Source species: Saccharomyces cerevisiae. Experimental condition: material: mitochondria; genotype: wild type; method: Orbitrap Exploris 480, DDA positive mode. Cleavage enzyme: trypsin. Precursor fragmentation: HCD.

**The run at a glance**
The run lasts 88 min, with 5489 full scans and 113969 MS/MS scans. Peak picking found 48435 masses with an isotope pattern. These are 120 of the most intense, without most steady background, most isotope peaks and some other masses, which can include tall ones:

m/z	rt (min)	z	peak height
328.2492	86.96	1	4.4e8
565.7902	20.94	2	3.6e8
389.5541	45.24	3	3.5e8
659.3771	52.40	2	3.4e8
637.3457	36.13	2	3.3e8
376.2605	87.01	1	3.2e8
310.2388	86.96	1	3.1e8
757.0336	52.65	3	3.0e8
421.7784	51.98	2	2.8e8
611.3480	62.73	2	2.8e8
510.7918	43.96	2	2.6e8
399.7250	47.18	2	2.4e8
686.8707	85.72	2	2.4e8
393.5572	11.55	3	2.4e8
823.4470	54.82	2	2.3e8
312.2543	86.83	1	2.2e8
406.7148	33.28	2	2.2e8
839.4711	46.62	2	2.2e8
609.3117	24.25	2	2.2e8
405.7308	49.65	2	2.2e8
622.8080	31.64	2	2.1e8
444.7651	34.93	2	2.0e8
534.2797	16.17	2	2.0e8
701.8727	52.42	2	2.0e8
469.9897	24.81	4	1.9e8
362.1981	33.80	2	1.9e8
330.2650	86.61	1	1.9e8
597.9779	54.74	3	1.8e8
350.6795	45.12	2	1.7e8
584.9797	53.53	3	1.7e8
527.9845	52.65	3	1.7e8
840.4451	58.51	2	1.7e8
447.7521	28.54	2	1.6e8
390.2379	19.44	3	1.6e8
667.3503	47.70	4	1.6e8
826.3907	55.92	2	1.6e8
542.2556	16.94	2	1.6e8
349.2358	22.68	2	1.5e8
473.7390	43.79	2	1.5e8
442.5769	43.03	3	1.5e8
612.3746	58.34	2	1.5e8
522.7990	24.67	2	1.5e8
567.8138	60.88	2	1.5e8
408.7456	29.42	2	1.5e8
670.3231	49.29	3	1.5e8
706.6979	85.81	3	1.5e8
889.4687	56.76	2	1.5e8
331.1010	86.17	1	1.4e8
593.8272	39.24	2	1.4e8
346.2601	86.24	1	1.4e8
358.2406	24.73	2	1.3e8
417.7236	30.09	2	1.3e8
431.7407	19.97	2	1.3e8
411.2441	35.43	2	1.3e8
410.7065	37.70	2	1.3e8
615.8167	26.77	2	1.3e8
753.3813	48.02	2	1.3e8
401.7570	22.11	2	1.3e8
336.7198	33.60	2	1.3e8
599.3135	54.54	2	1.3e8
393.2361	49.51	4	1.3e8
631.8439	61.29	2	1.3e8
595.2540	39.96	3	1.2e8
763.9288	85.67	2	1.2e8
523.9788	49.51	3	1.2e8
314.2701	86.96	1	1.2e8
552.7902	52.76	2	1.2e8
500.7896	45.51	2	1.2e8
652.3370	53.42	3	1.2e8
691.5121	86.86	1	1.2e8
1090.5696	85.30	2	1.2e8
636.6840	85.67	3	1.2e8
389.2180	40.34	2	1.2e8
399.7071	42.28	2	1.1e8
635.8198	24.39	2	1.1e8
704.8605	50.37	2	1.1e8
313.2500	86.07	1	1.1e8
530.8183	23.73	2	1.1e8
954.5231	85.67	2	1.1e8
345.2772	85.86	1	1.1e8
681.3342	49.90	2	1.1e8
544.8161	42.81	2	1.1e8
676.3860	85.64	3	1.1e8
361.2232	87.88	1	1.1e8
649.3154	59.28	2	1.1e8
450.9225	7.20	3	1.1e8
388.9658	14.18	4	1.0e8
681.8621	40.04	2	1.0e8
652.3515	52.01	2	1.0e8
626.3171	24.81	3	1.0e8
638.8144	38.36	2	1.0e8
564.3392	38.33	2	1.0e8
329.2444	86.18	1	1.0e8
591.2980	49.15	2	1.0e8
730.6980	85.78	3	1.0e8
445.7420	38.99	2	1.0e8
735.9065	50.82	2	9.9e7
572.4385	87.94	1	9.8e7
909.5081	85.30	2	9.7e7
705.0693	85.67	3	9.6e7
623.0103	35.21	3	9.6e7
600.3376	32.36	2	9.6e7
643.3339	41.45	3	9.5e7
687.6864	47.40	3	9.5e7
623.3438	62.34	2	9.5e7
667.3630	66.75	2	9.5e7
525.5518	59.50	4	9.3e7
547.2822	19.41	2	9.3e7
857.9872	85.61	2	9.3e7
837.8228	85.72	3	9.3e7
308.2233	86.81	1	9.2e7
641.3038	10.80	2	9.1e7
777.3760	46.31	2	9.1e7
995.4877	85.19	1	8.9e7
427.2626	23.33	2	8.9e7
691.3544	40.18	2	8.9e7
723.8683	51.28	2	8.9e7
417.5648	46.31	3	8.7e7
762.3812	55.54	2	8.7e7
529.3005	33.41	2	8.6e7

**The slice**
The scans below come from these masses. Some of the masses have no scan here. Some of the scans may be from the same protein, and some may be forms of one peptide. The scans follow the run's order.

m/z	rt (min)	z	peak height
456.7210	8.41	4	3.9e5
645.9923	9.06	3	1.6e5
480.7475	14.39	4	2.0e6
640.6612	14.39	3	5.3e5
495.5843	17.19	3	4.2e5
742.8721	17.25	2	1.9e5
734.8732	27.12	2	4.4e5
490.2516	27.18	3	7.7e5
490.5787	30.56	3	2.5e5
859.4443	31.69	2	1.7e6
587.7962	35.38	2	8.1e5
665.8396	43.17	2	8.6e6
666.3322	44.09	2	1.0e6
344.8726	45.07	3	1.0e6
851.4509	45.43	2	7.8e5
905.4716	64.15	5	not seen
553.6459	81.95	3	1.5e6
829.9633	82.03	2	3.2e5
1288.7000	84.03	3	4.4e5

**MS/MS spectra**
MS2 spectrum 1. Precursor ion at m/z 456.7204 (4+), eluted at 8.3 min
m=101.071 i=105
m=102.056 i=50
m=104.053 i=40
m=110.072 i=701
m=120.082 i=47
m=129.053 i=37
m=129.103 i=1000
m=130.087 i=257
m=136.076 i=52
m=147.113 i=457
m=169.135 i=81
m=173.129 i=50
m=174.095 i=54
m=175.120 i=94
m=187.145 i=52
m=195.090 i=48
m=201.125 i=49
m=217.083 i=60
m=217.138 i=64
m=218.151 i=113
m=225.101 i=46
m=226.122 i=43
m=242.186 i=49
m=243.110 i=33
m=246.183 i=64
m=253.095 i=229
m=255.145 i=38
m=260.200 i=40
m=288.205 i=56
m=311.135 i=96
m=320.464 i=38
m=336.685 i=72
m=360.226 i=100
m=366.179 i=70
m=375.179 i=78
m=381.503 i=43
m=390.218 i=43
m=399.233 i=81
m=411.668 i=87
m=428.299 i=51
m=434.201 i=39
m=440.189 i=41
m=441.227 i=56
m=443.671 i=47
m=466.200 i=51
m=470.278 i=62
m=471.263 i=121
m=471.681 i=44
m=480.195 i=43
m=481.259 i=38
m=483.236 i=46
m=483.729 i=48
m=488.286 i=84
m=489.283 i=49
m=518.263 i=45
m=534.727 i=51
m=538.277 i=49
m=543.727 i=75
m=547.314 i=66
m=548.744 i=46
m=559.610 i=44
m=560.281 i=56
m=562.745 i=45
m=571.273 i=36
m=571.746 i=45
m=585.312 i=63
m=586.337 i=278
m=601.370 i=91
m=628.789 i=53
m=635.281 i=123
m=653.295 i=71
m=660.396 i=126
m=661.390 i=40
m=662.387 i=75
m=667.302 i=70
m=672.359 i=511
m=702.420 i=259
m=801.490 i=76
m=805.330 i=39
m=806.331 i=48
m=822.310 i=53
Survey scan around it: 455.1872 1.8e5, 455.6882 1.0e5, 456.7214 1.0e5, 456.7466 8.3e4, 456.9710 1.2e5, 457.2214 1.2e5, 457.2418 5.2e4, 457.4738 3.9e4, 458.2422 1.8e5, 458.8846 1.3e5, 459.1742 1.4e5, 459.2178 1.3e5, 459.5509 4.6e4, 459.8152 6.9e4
Peak identities:
147.113	y1 +K
246.183	y2 +V
360.226	y3 +N
488.286	y4 +Q
601.370	y5 +I
702.420	y6 +T
801.490	y7 +V
559.610	y15+++
443.671	b8++
129.103	y1-H2O
130.087	y1-NH3
470.278	y4-H2O
471.263	y4-NH3
375.179	b4-CH4SO
366.179	int(EHV)
101.071	imm(Q)
102.056	imm(E)
104.053	imm(M)
110.072	imm(H)
Possible sequences: {"M(+15.99)PGHM(+15.99)GNEHVTIQNVK": "95%"}
Source protein: Large ribosomal subunit protein uL3m (MRPL9, P31334)

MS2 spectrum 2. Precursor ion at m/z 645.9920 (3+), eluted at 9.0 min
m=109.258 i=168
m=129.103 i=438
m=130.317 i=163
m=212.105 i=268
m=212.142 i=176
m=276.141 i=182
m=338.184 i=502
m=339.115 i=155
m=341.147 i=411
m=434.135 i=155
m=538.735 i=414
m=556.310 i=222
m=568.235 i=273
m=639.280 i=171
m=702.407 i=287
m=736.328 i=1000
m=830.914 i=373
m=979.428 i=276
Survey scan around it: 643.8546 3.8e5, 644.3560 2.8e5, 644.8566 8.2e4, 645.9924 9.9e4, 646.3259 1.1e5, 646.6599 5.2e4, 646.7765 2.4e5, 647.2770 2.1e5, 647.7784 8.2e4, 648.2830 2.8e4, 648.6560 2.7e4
Peak identities:
702.407	y6
830.914	y15++
276.141	b2 +KM(+15.99)
568.235	b10++
129.103	y1-H2O
212.142	b2-CH4SO
341.147	b6-NH3++
338.184	int(HVT)
Possible sequences: {"KM(+15.99)PGHMGNEHVTIQNVK": "60%"}
Source protein: Large ribosomal subunit protein uL3m (MRPL9, P31334), if the peptide is right

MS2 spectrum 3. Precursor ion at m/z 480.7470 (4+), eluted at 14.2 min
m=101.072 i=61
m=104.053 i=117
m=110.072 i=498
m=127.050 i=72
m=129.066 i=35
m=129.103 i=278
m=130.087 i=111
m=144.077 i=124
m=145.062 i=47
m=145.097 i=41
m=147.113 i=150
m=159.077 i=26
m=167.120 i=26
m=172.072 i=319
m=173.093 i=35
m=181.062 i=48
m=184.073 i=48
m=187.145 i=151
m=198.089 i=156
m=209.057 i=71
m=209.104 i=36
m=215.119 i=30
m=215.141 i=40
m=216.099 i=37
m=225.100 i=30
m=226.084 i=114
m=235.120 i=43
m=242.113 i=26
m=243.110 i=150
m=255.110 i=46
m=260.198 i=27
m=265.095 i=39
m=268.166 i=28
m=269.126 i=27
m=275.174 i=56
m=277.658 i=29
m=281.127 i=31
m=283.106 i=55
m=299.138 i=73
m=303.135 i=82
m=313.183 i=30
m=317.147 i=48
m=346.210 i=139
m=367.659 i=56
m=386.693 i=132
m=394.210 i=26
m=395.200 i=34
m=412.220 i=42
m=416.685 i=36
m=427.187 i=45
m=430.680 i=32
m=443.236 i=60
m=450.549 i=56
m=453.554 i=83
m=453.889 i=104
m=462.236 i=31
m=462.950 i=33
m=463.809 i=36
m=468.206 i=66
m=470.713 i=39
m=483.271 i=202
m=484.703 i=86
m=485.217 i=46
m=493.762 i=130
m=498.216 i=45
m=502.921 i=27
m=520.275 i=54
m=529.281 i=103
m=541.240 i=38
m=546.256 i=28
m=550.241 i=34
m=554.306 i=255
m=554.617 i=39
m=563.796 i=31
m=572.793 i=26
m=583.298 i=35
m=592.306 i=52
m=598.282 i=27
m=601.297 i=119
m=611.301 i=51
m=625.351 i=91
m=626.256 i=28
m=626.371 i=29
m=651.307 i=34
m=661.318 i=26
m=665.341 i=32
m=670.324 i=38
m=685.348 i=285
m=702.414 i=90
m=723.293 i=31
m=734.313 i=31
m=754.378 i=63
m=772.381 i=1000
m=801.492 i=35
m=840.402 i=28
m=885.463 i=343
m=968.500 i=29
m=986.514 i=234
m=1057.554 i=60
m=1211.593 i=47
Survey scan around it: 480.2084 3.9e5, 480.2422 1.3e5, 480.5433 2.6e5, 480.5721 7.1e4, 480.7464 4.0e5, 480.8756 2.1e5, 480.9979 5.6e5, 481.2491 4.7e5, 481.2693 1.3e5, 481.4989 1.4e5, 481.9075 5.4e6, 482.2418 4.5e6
Relative to scan 1, this peptide measures about 96.11 Da heavier. Recurring here: scan 1's y1, y6 and y7.
Peak identities:
147.113	y1 +K
702.414	y6
801.492	y7 +V
685.348	y12++
502.921	y13+++ +H
427.187	b8++
129.103	y1-H2O
130.087	y1-NH3
651.307	b12-H2O++
101.072	imm(Q)
104.053	imm(M)
110.072	imm(H)
Possible sequences: {"KMPGHMGNEHVTIQNVK": "90%"}
Source protein: Large ribosomal subunit protein uL3m (MRPL9, P31334)

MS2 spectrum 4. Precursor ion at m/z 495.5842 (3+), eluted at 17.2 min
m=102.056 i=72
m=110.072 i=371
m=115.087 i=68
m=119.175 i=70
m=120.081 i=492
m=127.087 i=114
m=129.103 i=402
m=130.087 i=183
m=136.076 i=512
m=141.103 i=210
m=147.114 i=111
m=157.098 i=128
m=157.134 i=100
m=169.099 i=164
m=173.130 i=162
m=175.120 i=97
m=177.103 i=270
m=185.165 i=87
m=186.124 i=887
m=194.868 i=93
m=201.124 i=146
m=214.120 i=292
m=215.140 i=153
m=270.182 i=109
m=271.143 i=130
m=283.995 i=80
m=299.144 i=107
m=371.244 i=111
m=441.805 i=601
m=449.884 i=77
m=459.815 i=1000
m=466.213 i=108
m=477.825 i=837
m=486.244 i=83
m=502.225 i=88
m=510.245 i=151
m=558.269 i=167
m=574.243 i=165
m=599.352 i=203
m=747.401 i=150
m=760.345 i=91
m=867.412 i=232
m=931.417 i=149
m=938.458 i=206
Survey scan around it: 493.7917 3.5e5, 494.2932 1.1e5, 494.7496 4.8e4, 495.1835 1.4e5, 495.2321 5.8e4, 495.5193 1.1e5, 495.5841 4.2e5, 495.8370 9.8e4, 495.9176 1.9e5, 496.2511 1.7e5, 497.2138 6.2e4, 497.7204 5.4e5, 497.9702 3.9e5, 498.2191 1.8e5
Peak identities:
175.120	y1 +R
574.243	y4 +HM(+15.99)D
760.345	y6 +SV
931.417	y8 +GN
466.213	y8++
558.269	y10++ +LA
214.120	b2 +NV
271.143	b3 +G
510.245	y4-CH4SO
867.412	y8-CH4SO
186.124	a2
270.182	int(GVL)
110.072	imm(H)
Possible sequences: {"NVGVLAGNSVHM(+15.99)DR": "99%"}
Source protein: Oligoribonuclease, mitochondrial (REX2, P54964)

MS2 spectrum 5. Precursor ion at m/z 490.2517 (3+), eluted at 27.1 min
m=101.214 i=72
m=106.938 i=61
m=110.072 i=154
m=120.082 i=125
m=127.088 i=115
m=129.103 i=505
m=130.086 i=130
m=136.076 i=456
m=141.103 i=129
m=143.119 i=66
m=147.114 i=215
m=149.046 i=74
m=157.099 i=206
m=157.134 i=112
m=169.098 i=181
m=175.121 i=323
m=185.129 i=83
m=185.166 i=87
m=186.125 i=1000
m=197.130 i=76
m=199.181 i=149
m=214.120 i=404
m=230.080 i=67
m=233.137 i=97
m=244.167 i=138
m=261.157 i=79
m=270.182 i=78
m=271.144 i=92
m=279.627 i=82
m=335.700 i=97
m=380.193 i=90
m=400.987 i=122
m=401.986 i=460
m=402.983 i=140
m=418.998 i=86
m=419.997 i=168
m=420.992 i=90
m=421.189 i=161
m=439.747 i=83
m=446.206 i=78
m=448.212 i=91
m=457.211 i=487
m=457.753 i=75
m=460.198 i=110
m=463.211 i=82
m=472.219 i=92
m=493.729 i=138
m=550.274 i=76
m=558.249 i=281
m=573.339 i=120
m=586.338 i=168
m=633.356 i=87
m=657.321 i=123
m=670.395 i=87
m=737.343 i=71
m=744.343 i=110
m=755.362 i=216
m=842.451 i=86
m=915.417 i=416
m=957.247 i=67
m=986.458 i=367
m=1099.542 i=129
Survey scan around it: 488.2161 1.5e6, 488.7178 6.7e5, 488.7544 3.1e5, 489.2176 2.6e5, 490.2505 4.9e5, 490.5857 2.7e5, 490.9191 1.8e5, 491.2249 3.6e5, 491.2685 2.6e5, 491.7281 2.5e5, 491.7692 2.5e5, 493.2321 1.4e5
Against scan 4, this peptide measures about 16.00 Da lighter. Recurring here: that scan's b2, b3 and y1. Moved by the same mass, divided by the ion's charge: scan 4's y4 to 558.249, y6 to 744.343, y8 to 915.417, y10++ to 550.274.
Peak identities:
175.121	y1 +R
421.189	y3 +MD
558.249	y4 +H
279.627	y4++
657.321	y5 +V
744.343	y6 +S
915.417	y8 +GN
986.458	y9 +A
493.729	y9++
1099.542	y10 +L
550.274	y10++
214.120	b2 +NV
271.144	b3 +G
186.125	a2
270.182	int(GVL)
110.072	imm(H)
Possible sequences: {"NVGVLAGNSVHMDR": "99%"}
Source protein: Oligoribonuclease, mitochondrial (REX2, P54964)

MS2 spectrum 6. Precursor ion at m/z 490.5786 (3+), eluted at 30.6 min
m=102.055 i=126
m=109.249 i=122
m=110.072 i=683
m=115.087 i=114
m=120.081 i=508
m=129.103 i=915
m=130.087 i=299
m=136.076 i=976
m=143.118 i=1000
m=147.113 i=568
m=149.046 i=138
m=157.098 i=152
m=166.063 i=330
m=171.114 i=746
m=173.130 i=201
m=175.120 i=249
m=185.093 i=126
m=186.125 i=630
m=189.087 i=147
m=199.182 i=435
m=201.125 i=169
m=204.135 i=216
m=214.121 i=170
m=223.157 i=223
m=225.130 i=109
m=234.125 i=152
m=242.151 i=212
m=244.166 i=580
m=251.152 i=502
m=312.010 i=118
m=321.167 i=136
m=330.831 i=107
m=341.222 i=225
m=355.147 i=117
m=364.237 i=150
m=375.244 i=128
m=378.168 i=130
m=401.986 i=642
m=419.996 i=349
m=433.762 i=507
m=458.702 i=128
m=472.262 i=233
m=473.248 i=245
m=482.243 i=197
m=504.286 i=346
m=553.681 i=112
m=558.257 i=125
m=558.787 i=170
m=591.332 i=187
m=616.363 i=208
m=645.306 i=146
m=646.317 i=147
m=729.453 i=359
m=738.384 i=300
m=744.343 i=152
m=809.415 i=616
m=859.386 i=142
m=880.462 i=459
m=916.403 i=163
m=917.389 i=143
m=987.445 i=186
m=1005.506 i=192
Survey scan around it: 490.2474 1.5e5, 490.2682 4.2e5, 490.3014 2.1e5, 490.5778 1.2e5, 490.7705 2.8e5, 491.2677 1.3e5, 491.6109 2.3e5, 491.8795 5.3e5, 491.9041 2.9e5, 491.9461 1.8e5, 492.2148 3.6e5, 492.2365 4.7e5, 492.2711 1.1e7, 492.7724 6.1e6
Relative to scan 5, the neutral mass is about 0.98 Da heavier. The peaks in common include that scan's b2, y1, y4 and y6. Moved by the same mass: scan 5's y8 to 916.403, y9 to 987.445.
Peak identities:
175.120	y1 +R
558.257	y4 +HMD
744.343	y6 +SV
859.386	y7 +N(+0.98)
916.403	y8 +G
458.702	y8++
987.445	y9 +A
214.121	b2 +NV
186.125	a2
110.072	imm(H)
Possible sequences: {"NVGVLAGN(+0.98)SVHMDR": "80%"}
Source protein: Oligoribonuclease, mitochondrial (REX2, P54964), if the peptide is right

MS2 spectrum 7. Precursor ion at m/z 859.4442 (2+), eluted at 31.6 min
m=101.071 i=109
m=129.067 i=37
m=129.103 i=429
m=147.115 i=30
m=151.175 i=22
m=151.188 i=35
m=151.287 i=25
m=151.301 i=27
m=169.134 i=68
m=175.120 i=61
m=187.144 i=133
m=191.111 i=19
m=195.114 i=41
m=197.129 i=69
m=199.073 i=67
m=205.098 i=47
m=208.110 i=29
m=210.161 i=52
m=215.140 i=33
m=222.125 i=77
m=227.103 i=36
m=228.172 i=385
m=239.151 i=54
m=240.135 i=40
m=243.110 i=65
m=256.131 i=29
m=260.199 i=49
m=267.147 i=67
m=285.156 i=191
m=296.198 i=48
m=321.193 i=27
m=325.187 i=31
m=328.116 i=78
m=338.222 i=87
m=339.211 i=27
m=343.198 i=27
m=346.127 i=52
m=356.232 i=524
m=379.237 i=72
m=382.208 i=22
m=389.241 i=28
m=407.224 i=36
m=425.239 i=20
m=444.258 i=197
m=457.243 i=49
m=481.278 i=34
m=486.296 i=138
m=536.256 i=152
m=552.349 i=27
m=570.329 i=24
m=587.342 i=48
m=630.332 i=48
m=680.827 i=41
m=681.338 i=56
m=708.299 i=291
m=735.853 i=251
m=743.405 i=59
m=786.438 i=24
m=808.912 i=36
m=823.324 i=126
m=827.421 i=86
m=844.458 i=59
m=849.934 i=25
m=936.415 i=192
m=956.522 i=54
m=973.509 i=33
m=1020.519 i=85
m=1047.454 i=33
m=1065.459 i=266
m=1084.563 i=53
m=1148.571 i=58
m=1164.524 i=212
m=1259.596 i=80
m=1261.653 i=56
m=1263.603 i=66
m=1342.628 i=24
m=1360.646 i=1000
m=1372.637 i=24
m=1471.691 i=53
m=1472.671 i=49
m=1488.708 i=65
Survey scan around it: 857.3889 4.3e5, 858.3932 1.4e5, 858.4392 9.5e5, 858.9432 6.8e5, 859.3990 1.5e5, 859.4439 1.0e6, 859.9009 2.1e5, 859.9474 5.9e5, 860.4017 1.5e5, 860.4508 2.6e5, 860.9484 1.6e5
Peak identities:
147.115	y1 +K
260.199	y2 +L
389.241	y3 +E
486.296	y4 +P
587.342	y5 +T
786.438	y7 +AQ
1020.519	y9 +SM(+15.99)
1148.571	y10 +Q
1261.653	y11 +L
808.912	y14++ +IQN
215.140	b2 +TI
343.198	b3 +Q
457.243	b4 +N
570.329	b5 +L
129.103	y1-H2O
1084.563	y10-CH4SO
197.129	b2-H2O
325.187	b3-H2O
187.144	a2
101.071	imm(Q)
Possible sequences: {"TIQNLQSM(+15.99)AQTPELK": "90%"}
Source protein: Oligoribonuclease, mitochondrial (REX2, P54964)
Probably co-isolated: DTELGDNETIADPTAR [z=2] - y1 175.120, b3 346.127, y4 444.258, y7 743.405, y8 844.458, y12 1259.596

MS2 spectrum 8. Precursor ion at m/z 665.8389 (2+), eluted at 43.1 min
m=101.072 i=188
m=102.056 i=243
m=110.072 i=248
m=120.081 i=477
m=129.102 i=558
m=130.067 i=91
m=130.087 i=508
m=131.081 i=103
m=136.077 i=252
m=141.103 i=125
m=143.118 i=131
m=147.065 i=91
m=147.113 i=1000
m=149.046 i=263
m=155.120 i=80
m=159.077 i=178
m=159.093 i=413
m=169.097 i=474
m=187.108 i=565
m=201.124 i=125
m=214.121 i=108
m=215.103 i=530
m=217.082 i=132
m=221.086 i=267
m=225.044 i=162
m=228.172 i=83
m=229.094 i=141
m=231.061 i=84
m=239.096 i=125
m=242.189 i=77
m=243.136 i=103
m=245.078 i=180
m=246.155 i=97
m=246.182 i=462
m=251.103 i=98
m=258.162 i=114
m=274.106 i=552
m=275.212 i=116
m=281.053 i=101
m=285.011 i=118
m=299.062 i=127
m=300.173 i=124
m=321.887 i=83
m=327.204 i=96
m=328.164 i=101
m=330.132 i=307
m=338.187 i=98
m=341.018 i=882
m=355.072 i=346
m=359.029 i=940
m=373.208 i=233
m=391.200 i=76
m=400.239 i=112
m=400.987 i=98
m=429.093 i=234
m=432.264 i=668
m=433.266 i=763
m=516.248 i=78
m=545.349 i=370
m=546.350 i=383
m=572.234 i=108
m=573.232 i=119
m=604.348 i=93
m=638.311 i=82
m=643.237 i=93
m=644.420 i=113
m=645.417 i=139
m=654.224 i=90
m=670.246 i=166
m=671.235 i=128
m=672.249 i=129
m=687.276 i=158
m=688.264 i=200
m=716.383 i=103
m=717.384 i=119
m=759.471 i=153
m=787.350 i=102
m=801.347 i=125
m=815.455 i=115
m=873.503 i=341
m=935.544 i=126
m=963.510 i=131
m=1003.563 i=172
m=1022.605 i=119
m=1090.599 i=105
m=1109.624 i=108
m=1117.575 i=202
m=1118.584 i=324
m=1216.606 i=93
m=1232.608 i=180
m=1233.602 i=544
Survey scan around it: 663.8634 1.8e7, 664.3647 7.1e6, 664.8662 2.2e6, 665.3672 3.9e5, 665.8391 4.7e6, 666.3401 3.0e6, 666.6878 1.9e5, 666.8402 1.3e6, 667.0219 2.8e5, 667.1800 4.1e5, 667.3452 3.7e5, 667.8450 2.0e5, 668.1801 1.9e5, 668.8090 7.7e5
Peak identities:
147.113	y1 +K
246.182	y2 +V
432.264	y3 +W
545.349	y4 +I
644.420	y5 +V
215.103	b2 +VD
330.132	b3 +D
687.276	b6 +ENN
129.102	y1-H2O
130.087	y1-NH3
228.172	y2-H2O
670.246	b6-NH3
187.108	a2
327.204	int(NVI)
328.164	int(NNV)
102.056	imm(E)
159.093	imm(W)
Possible sequences: {"VDDENNVIWVK": "99%"}
Source protein: Large ribosomal subunit protein uL3m (MRPL9, P31334)

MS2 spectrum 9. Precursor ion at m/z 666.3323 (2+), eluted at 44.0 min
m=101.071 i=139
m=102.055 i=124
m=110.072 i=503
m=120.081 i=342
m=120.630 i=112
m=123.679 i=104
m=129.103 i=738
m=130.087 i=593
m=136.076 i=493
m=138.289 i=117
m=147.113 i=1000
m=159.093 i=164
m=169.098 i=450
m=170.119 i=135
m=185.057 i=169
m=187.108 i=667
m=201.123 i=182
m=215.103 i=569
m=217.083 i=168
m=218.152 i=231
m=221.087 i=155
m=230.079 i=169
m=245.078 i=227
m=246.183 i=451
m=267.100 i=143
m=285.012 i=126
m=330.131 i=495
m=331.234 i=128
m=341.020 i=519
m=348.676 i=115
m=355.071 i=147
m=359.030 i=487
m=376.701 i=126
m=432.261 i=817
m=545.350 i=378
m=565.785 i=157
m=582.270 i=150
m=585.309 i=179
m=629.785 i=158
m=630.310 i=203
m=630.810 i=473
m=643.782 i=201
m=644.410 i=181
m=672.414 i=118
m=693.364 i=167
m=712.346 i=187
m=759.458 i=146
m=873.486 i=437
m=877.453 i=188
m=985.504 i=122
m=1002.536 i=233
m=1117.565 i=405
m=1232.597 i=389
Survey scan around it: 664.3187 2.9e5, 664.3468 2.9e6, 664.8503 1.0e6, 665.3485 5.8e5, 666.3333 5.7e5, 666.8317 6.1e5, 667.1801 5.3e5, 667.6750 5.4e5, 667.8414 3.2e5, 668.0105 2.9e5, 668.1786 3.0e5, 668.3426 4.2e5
Compared with scan 8, this peptide measures about 0.99 Da heavier. Recurring here: that scan's b2, b3, y1, y2, y3, y4 and y5.
Peak identities:
147.113	y1 +K
246.183	y2 +V
432.261	y3 +W
545.350	y4 +I
644.410	y5 +V
873.486	y7 +NN(+0.98)
1002.536	y8 +E
1117.565	y9 +D
1232.597	y10 +D
215.103	b2 +VD
330.131	b3 +D
129.103	y1-H2O
130.087	y1-NH3
985.504	y8-NH3
187.108	a2
217.083	int(DE-CO)
230.079	int(NN(+0.98))
245.078	int(DE)
102.055	imm(E)
159.093	imm(W)
Possible sequences: {"VDDENN(+0.98)VIWVK": "75%", "VDDEN(+0.98)NVIWVK": "25%"}
Too few site-determining ions to place the modification firmly.
Source protein: Large ribosomal subunit protein uL3m (MRPL9, P31334)

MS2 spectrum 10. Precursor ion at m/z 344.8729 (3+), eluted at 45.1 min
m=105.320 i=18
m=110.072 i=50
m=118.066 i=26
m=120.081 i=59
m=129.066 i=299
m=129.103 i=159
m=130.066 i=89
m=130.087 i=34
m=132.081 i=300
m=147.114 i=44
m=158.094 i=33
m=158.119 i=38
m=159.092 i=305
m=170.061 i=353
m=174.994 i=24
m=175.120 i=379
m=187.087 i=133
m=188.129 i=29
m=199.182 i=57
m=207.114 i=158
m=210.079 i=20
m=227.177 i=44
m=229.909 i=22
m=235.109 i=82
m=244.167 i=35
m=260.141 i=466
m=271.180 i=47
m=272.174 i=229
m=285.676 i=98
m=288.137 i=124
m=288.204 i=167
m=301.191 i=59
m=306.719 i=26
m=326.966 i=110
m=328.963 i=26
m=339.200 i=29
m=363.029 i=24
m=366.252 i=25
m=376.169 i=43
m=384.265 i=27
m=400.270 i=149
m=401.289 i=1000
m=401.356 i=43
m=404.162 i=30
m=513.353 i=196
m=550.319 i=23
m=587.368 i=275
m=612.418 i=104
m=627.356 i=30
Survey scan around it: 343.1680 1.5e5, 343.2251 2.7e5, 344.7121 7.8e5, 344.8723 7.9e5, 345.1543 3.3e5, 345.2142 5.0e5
Peak identities:
175.120	y1 +R
272.174	y2 +P
400.270	y3 +K
513.353	y4 +I
612.418	y5 +V
306.719	y5++
158.094	y1-NH3
339.200	precursor-NH3+++
120.081	imm(F)
159.092	imm(W)
Possible sequences: {"WSFVIKPR": "99%"}
Source protein: Mitochondrial pyruvate carrier 2 (MPC2, P38857)

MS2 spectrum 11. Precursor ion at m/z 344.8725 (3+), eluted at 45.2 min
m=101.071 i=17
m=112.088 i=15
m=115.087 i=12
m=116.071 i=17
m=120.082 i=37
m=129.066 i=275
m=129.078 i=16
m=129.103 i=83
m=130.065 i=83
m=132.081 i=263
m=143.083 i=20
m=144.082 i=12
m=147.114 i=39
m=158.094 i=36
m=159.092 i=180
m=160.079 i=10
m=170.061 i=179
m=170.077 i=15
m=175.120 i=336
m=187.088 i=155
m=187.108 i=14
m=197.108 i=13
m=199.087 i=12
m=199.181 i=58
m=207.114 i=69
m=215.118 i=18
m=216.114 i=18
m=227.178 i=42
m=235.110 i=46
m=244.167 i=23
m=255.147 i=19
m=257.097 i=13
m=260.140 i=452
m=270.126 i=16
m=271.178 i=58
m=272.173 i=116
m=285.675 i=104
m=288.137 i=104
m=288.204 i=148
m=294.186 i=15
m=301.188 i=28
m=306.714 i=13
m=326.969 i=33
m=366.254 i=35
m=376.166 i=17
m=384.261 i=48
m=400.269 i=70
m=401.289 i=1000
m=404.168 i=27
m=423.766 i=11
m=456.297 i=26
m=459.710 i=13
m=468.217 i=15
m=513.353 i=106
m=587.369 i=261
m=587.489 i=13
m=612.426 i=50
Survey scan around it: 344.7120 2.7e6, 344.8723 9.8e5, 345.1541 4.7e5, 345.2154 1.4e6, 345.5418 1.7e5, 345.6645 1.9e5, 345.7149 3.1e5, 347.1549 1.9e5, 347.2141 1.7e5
The same precursor as scan 10 and at about the same time. Recurring here: scan 10's y1, y2, y3, y4, y5 and y5++.
Peak identities:
175.120	y1 +R
272.173	y2 +P
400.269	y3 +K
513.353	y4 +I
612.426	y5 +V
306.714	y5++
423.766	y7++ +SF
158.094	y1-NH3
255.147	y2-NH3
112.088	imm(R-NH3)
120.082	imm(F)
159.092	imm(W)
Possible sequences: {"WSFVIKPR": "99%"}
Source protein: Mitochondrial pyruvate carrier 2 (MPC2, P38857)

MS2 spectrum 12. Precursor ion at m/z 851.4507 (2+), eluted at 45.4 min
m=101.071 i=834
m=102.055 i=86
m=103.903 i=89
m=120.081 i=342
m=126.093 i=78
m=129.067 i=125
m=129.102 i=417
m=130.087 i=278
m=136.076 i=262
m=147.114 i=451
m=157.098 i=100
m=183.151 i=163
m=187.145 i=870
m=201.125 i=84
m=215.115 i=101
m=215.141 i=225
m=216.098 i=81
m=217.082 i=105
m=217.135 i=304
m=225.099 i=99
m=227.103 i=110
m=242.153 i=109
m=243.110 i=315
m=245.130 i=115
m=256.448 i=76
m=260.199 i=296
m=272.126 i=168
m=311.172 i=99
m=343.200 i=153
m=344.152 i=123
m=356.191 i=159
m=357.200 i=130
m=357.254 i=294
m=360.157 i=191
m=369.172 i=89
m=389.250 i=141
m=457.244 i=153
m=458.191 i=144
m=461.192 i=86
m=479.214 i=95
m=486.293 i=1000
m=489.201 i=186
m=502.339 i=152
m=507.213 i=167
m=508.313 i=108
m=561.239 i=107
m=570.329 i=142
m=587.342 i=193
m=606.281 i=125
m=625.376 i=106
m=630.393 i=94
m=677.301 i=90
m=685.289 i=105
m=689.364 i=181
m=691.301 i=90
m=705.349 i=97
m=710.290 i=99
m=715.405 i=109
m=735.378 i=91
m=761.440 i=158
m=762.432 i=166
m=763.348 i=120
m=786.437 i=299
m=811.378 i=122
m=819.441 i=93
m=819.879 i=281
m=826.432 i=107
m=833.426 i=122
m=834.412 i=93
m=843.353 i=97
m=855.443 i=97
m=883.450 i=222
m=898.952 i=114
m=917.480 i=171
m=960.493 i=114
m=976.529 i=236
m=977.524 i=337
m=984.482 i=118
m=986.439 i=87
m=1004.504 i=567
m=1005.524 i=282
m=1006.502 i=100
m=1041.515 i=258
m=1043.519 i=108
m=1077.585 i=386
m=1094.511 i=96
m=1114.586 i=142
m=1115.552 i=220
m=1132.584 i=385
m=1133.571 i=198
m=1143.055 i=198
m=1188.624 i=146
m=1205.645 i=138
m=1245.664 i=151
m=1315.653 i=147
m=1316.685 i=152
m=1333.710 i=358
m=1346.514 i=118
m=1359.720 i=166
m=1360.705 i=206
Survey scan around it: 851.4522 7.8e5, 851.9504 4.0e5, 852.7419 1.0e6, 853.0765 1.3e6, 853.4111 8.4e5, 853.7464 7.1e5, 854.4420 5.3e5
Compared with scan 7, this peptide measures about 15.99 Da lighter. Recurring here: that scan's b3, b4, b5, y1, y2, y4, y5 and y7. Shifted by that mass: that scan's y10 to 1132.584, y11 to 1245.664.
Peak identities:
147.114	y1 +K
260.199	y2 +L
486.293	y4 +PE
587.342	y5 +T
715.405	y6 +Q
786.437	y7 +A
917.480	y8 +M
1004.504	y9 +S
1132.584	y10 +Q
1245.664	y11 +L
1359.720	y12 +N
215.141	b2 +TI
343.200	b3 +Q
457.244	b4 +N
570.329	b5 +L
1115.552	b10
129.102	y1-H2O
130.087	y1-NH3
735.378	y13-H2O++
187.145	a2
101.071	imm(Q)
102.055	imm(E)
Possible sequences: {"TIQNLQSMAQTPELK": "99%"}
Source protein: Oligoribonuclease, mitochondrial (REX2, P54964)

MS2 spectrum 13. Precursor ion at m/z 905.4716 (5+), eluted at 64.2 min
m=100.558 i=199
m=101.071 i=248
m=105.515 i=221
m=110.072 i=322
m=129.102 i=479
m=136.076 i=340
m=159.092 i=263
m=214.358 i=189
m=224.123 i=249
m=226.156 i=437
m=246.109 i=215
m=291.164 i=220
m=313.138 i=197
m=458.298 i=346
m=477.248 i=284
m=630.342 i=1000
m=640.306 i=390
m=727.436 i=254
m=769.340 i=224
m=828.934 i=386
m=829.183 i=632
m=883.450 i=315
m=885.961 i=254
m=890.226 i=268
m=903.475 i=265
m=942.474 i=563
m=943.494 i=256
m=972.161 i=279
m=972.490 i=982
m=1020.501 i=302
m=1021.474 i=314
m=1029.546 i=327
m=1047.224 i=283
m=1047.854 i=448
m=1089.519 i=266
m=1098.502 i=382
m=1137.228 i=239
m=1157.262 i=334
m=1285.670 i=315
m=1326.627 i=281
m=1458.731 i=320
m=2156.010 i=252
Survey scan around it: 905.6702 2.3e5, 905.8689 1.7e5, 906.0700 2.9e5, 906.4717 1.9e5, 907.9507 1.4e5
Peak identities:
291.164	y3 +SGK
477.248	y4 +W
640.306	y5 +Y
769.340	y6 +E
1098.502	y9 +ESL
1326.627	y11 +DL
972.161	y25+++
630.342	b5
942.474	b8 +PSQ
1285.670	b11 +ITE
129.102	y1-H2O
101.071	imm(Q)
110.072	imm(H)
136.076	imm(Y)
159.092	imm(W)
Possible sequences: {"RITQMPSQITEVPKPDIILVSHNHPDHLDLESLEYWSGK": "90%"}
Source protein: N-acyl-phosphatidylethanolamine-hydrolyzing phospholipase D, mitochondrial (FMP30, Q02883)

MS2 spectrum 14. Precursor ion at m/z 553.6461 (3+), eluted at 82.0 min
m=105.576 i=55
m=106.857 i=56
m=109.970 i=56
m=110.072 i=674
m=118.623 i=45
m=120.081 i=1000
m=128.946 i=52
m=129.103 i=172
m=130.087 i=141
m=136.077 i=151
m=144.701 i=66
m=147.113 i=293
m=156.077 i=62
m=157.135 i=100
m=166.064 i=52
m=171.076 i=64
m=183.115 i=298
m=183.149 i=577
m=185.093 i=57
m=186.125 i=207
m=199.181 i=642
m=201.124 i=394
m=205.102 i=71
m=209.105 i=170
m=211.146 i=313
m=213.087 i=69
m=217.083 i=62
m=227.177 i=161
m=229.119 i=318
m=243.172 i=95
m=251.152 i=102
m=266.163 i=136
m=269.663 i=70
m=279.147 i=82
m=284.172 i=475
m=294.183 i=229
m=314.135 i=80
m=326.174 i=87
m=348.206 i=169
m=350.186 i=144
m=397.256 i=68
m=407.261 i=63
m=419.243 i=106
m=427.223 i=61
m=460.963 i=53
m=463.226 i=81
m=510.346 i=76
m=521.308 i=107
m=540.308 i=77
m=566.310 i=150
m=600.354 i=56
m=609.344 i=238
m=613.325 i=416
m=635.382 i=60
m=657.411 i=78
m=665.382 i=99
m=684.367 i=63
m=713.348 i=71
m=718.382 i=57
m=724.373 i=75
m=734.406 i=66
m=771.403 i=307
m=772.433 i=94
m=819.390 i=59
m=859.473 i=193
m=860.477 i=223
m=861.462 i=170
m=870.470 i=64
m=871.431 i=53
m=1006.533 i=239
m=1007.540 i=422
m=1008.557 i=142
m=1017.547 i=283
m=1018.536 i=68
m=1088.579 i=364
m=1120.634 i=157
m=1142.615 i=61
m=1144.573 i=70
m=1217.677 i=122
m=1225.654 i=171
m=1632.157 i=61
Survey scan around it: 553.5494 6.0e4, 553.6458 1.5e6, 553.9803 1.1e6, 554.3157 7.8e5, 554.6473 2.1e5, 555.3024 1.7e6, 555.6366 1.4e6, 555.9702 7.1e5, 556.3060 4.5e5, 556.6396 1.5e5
Peak identities:
147.113	y1 +K
284.172	y2 +H
397.256	y3 +I
510.346	y4 +L
657.411	y5 +F
772.433	y6 +D
859.473	y7 +S
1006.533	y8 +F
227.177	b2 +IL
540.308	b5 +TDP
129.103	y1-H2O
130.087	y1-NH3
266.163	y2-H2O
635.382	b6-H2O
199.181	a2
314.135	int(TDP)
326.174	int(DPL)
427.223	int(LTDP)
110.072	imm(H)
120.081	imm(F)
Possible sequences: {"ILTDPLFSDFLIHK": "99%"}
Source protein: N-acyl-phosphatidylethanolamine-hydrolyzing phospholipase D, mitochondrial (FMP30, Q02883)

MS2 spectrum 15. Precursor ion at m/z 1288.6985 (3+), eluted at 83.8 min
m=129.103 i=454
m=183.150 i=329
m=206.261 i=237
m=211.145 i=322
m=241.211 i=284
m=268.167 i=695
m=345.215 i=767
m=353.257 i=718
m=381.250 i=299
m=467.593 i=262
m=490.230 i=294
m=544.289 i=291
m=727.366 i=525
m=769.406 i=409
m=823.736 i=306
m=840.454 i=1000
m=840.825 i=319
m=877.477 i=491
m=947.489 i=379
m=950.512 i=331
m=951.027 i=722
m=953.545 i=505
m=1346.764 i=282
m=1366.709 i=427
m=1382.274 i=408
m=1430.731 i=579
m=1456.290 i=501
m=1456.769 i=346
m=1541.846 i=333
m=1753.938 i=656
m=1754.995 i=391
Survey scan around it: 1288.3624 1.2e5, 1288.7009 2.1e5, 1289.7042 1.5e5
Peak identities: nothing assigned
Possible sequences: none found

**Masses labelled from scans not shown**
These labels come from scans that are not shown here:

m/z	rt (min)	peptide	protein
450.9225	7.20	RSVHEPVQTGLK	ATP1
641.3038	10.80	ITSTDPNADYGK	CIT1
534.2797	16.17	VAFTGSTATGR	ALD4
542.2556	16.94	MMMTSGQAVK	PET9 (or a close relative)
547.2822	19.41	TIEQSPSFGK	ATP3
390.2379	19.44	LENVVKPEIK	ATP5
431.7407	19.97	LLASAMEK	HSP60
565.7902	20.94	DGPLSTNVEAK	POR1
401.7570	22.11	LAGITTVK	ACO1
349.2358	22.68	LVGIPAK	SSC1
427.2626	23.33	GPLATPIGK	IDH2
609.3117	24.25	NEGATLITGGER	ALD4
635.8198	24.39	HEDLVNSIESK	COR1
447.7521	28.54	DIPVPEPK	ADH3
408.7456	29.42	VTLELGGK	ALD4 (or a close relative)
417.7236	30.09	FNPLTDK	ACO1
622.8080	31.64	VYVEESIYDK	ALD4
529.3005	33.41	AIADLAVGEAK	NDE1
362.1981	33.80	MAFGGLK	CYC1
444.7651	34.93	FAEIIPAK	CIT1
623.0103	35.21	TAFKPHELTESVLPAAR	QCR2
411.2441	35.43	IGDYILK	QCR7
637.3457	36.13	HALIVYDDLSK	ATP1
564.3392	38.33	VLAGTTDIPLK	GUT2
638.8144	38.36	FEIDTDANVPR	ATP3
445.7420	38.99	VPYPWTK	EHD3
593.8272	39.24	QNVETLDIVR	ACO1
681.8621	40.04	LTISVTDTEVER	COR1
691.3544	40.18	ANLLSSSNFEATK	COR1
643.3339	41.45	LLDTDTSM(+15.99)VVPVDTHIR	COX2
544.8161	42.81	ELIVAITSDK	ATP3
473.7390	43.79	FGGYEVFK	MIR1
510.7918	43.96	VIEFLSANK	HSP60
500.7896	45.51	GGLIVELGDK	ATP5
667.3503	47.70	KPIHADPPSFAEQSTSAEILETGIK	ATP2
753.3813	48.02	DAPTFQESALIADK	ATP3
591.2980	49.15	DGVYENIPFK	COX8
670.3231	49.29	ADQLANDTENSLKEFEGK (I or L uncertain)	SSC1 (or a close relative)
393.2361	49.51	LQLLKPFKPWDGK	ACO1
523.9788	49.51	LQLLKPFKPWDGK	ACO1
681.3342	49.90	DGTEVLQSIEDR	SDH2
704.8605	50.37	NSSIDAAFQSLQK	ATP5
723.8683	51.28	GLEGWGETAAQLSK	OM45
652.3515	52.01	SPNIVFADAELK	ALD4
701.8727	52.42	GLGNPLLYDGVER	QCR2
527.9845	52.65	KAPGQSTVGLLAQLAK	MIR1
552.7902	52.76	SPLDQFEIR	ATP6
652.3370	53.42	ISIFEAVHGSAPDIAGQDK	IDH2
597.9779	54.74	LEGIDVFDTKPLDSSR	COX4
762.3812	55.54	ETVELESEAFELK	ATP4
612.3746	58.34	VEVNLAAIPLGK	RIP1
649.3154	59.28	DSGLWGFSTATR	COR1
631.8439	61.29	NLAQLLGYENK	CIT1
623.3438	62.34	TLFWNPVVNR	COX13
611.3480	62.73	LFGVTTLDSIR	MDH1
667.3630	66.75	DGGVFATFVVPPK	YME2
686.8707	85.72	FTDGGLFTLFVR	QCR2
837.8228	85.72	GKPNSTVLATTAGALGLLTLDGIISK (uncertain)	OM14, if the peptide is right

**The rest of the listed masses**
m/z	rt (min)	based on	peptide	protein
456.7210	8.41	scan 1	M(+15.99)PGHM(+15.99)GNEHVTIQNVK	MRPL9
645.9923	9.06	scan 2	KM(+15.99)PGHMGNEHVTIQNVK (uncertain)	MRPL9, if the peptide is right
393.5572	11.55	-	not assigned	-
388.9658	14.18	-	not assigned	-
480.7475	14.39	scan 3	KMPGHMGNEHVTIQNVK	MRPL9
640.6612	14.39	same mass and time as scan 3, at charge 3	KMPGHMGNEHVTIQNVK	MRPL9
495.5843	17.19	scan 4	NVGVLAGNSVHM(+15.99)DR	REX2
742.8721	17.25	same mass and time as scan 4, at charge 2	NVGVLAGNSVHM(+15.99)DR	REX2
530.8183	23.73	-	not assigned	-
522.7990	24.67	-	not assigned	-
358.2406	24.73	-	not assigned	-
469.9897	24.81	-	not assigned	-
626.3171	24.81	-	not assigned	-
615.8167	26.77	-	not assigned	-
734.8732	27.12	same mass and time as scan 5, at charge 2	NVGVLAGNSVHMDR	REX2
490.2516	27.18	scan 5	NVGVLAGNSVHMDR	REX2
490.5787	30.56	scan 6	NVGVLAGN(+0.98)SVHMDR (uncertain)	REX2, if the peptide is right
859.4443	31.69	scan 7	TIQNLQSM(+15.99)AQTPELK	REX2
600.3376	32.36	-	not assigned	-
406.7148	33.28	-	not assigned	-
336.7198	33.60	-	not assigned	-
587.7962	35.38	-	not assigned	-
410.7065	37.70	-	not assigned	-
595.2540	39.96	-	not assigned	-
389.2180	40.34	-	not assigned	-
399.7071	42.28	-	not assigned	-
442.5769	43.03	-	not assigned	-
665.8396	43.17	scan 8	VDDENNVIWVK	MRPL9
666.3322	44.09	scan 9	VDDENN(+0.98)VIWVK (site uncertain)	MRPL9
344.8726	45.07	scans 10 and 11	WSFVIKPR	MPC2
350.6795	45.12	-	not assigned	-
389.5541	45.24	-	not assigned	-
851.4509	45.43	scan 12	TIQNLQSMAQTPELK	REX2
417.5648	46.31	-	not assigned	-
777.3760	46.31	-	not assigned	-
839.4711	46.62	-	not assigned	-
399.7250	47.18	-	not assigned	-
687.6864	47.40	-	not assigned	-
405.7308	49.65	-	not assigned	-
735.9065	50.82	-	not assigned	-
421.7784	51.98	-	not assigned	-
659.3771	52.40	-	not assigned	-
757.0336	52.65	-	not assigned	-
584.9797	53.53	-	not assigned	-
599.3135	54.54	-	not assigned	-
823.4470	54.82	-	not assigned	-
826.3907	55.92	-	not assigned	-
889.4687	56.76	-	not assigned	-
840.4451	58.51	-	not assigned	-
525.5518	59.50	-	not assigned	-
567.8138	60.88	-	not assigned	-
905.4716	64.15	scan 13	RITQMPSQITEVPKPDIILVSHNHPDHLDLESLEYWSGK	FMP30
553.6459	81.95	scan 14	ILTDPLFSDFLIHK	FMP30
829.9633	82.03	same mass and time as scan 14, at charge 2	ILTDPLFSDFLIHK	FMP30
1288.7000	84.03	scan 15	not assigned	-
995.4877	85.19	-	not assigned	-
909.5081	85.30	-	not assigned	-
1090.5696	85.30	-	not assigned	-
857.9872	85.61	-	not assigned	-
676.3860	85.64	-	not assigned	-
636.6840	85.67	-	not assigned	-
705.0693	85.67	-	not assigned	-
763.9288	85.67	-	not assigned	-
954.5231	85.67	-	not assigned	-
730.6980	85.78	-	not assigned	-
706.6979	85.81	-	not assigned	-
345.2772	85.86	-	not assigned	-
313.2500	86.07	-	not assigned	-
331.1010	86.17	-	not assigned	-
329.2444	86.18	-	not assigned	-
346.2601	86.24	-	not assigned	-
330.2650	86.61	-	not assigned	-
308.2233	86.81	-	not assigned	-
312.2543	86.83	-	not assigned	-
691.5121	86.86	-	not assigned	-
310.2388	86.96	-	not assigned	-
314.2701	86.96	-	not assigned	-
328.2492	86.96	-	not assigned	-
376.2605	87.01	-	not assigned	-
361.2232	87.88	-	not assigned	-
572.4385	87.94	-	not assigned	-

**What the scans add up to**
- Scans 1, 3, 8 and 9: 3 peptides of Large ribosomal subunit protein uL3m (MRPL9, P31334). These scans cover residues 219-235 and 239-249 of its 269 residues. Scan 2 may belong here too.
- Scans 4, 5, 7 and 12: 2 peptides of Oligoribonuclease, mitochondrial (REX2, P54964). These scans cover residues 34-48 and 155-168 of its 269 residues. Scan 6 may belong here too.
- Scans 13 and 14: 2 peptides of N-acyl-phosphatidylethanolamine-hydrolyzing phospholipase D, mitochondrial (FMP30, Q02883). These scans cover residues 225-238 and 244-282 of its 468 residues.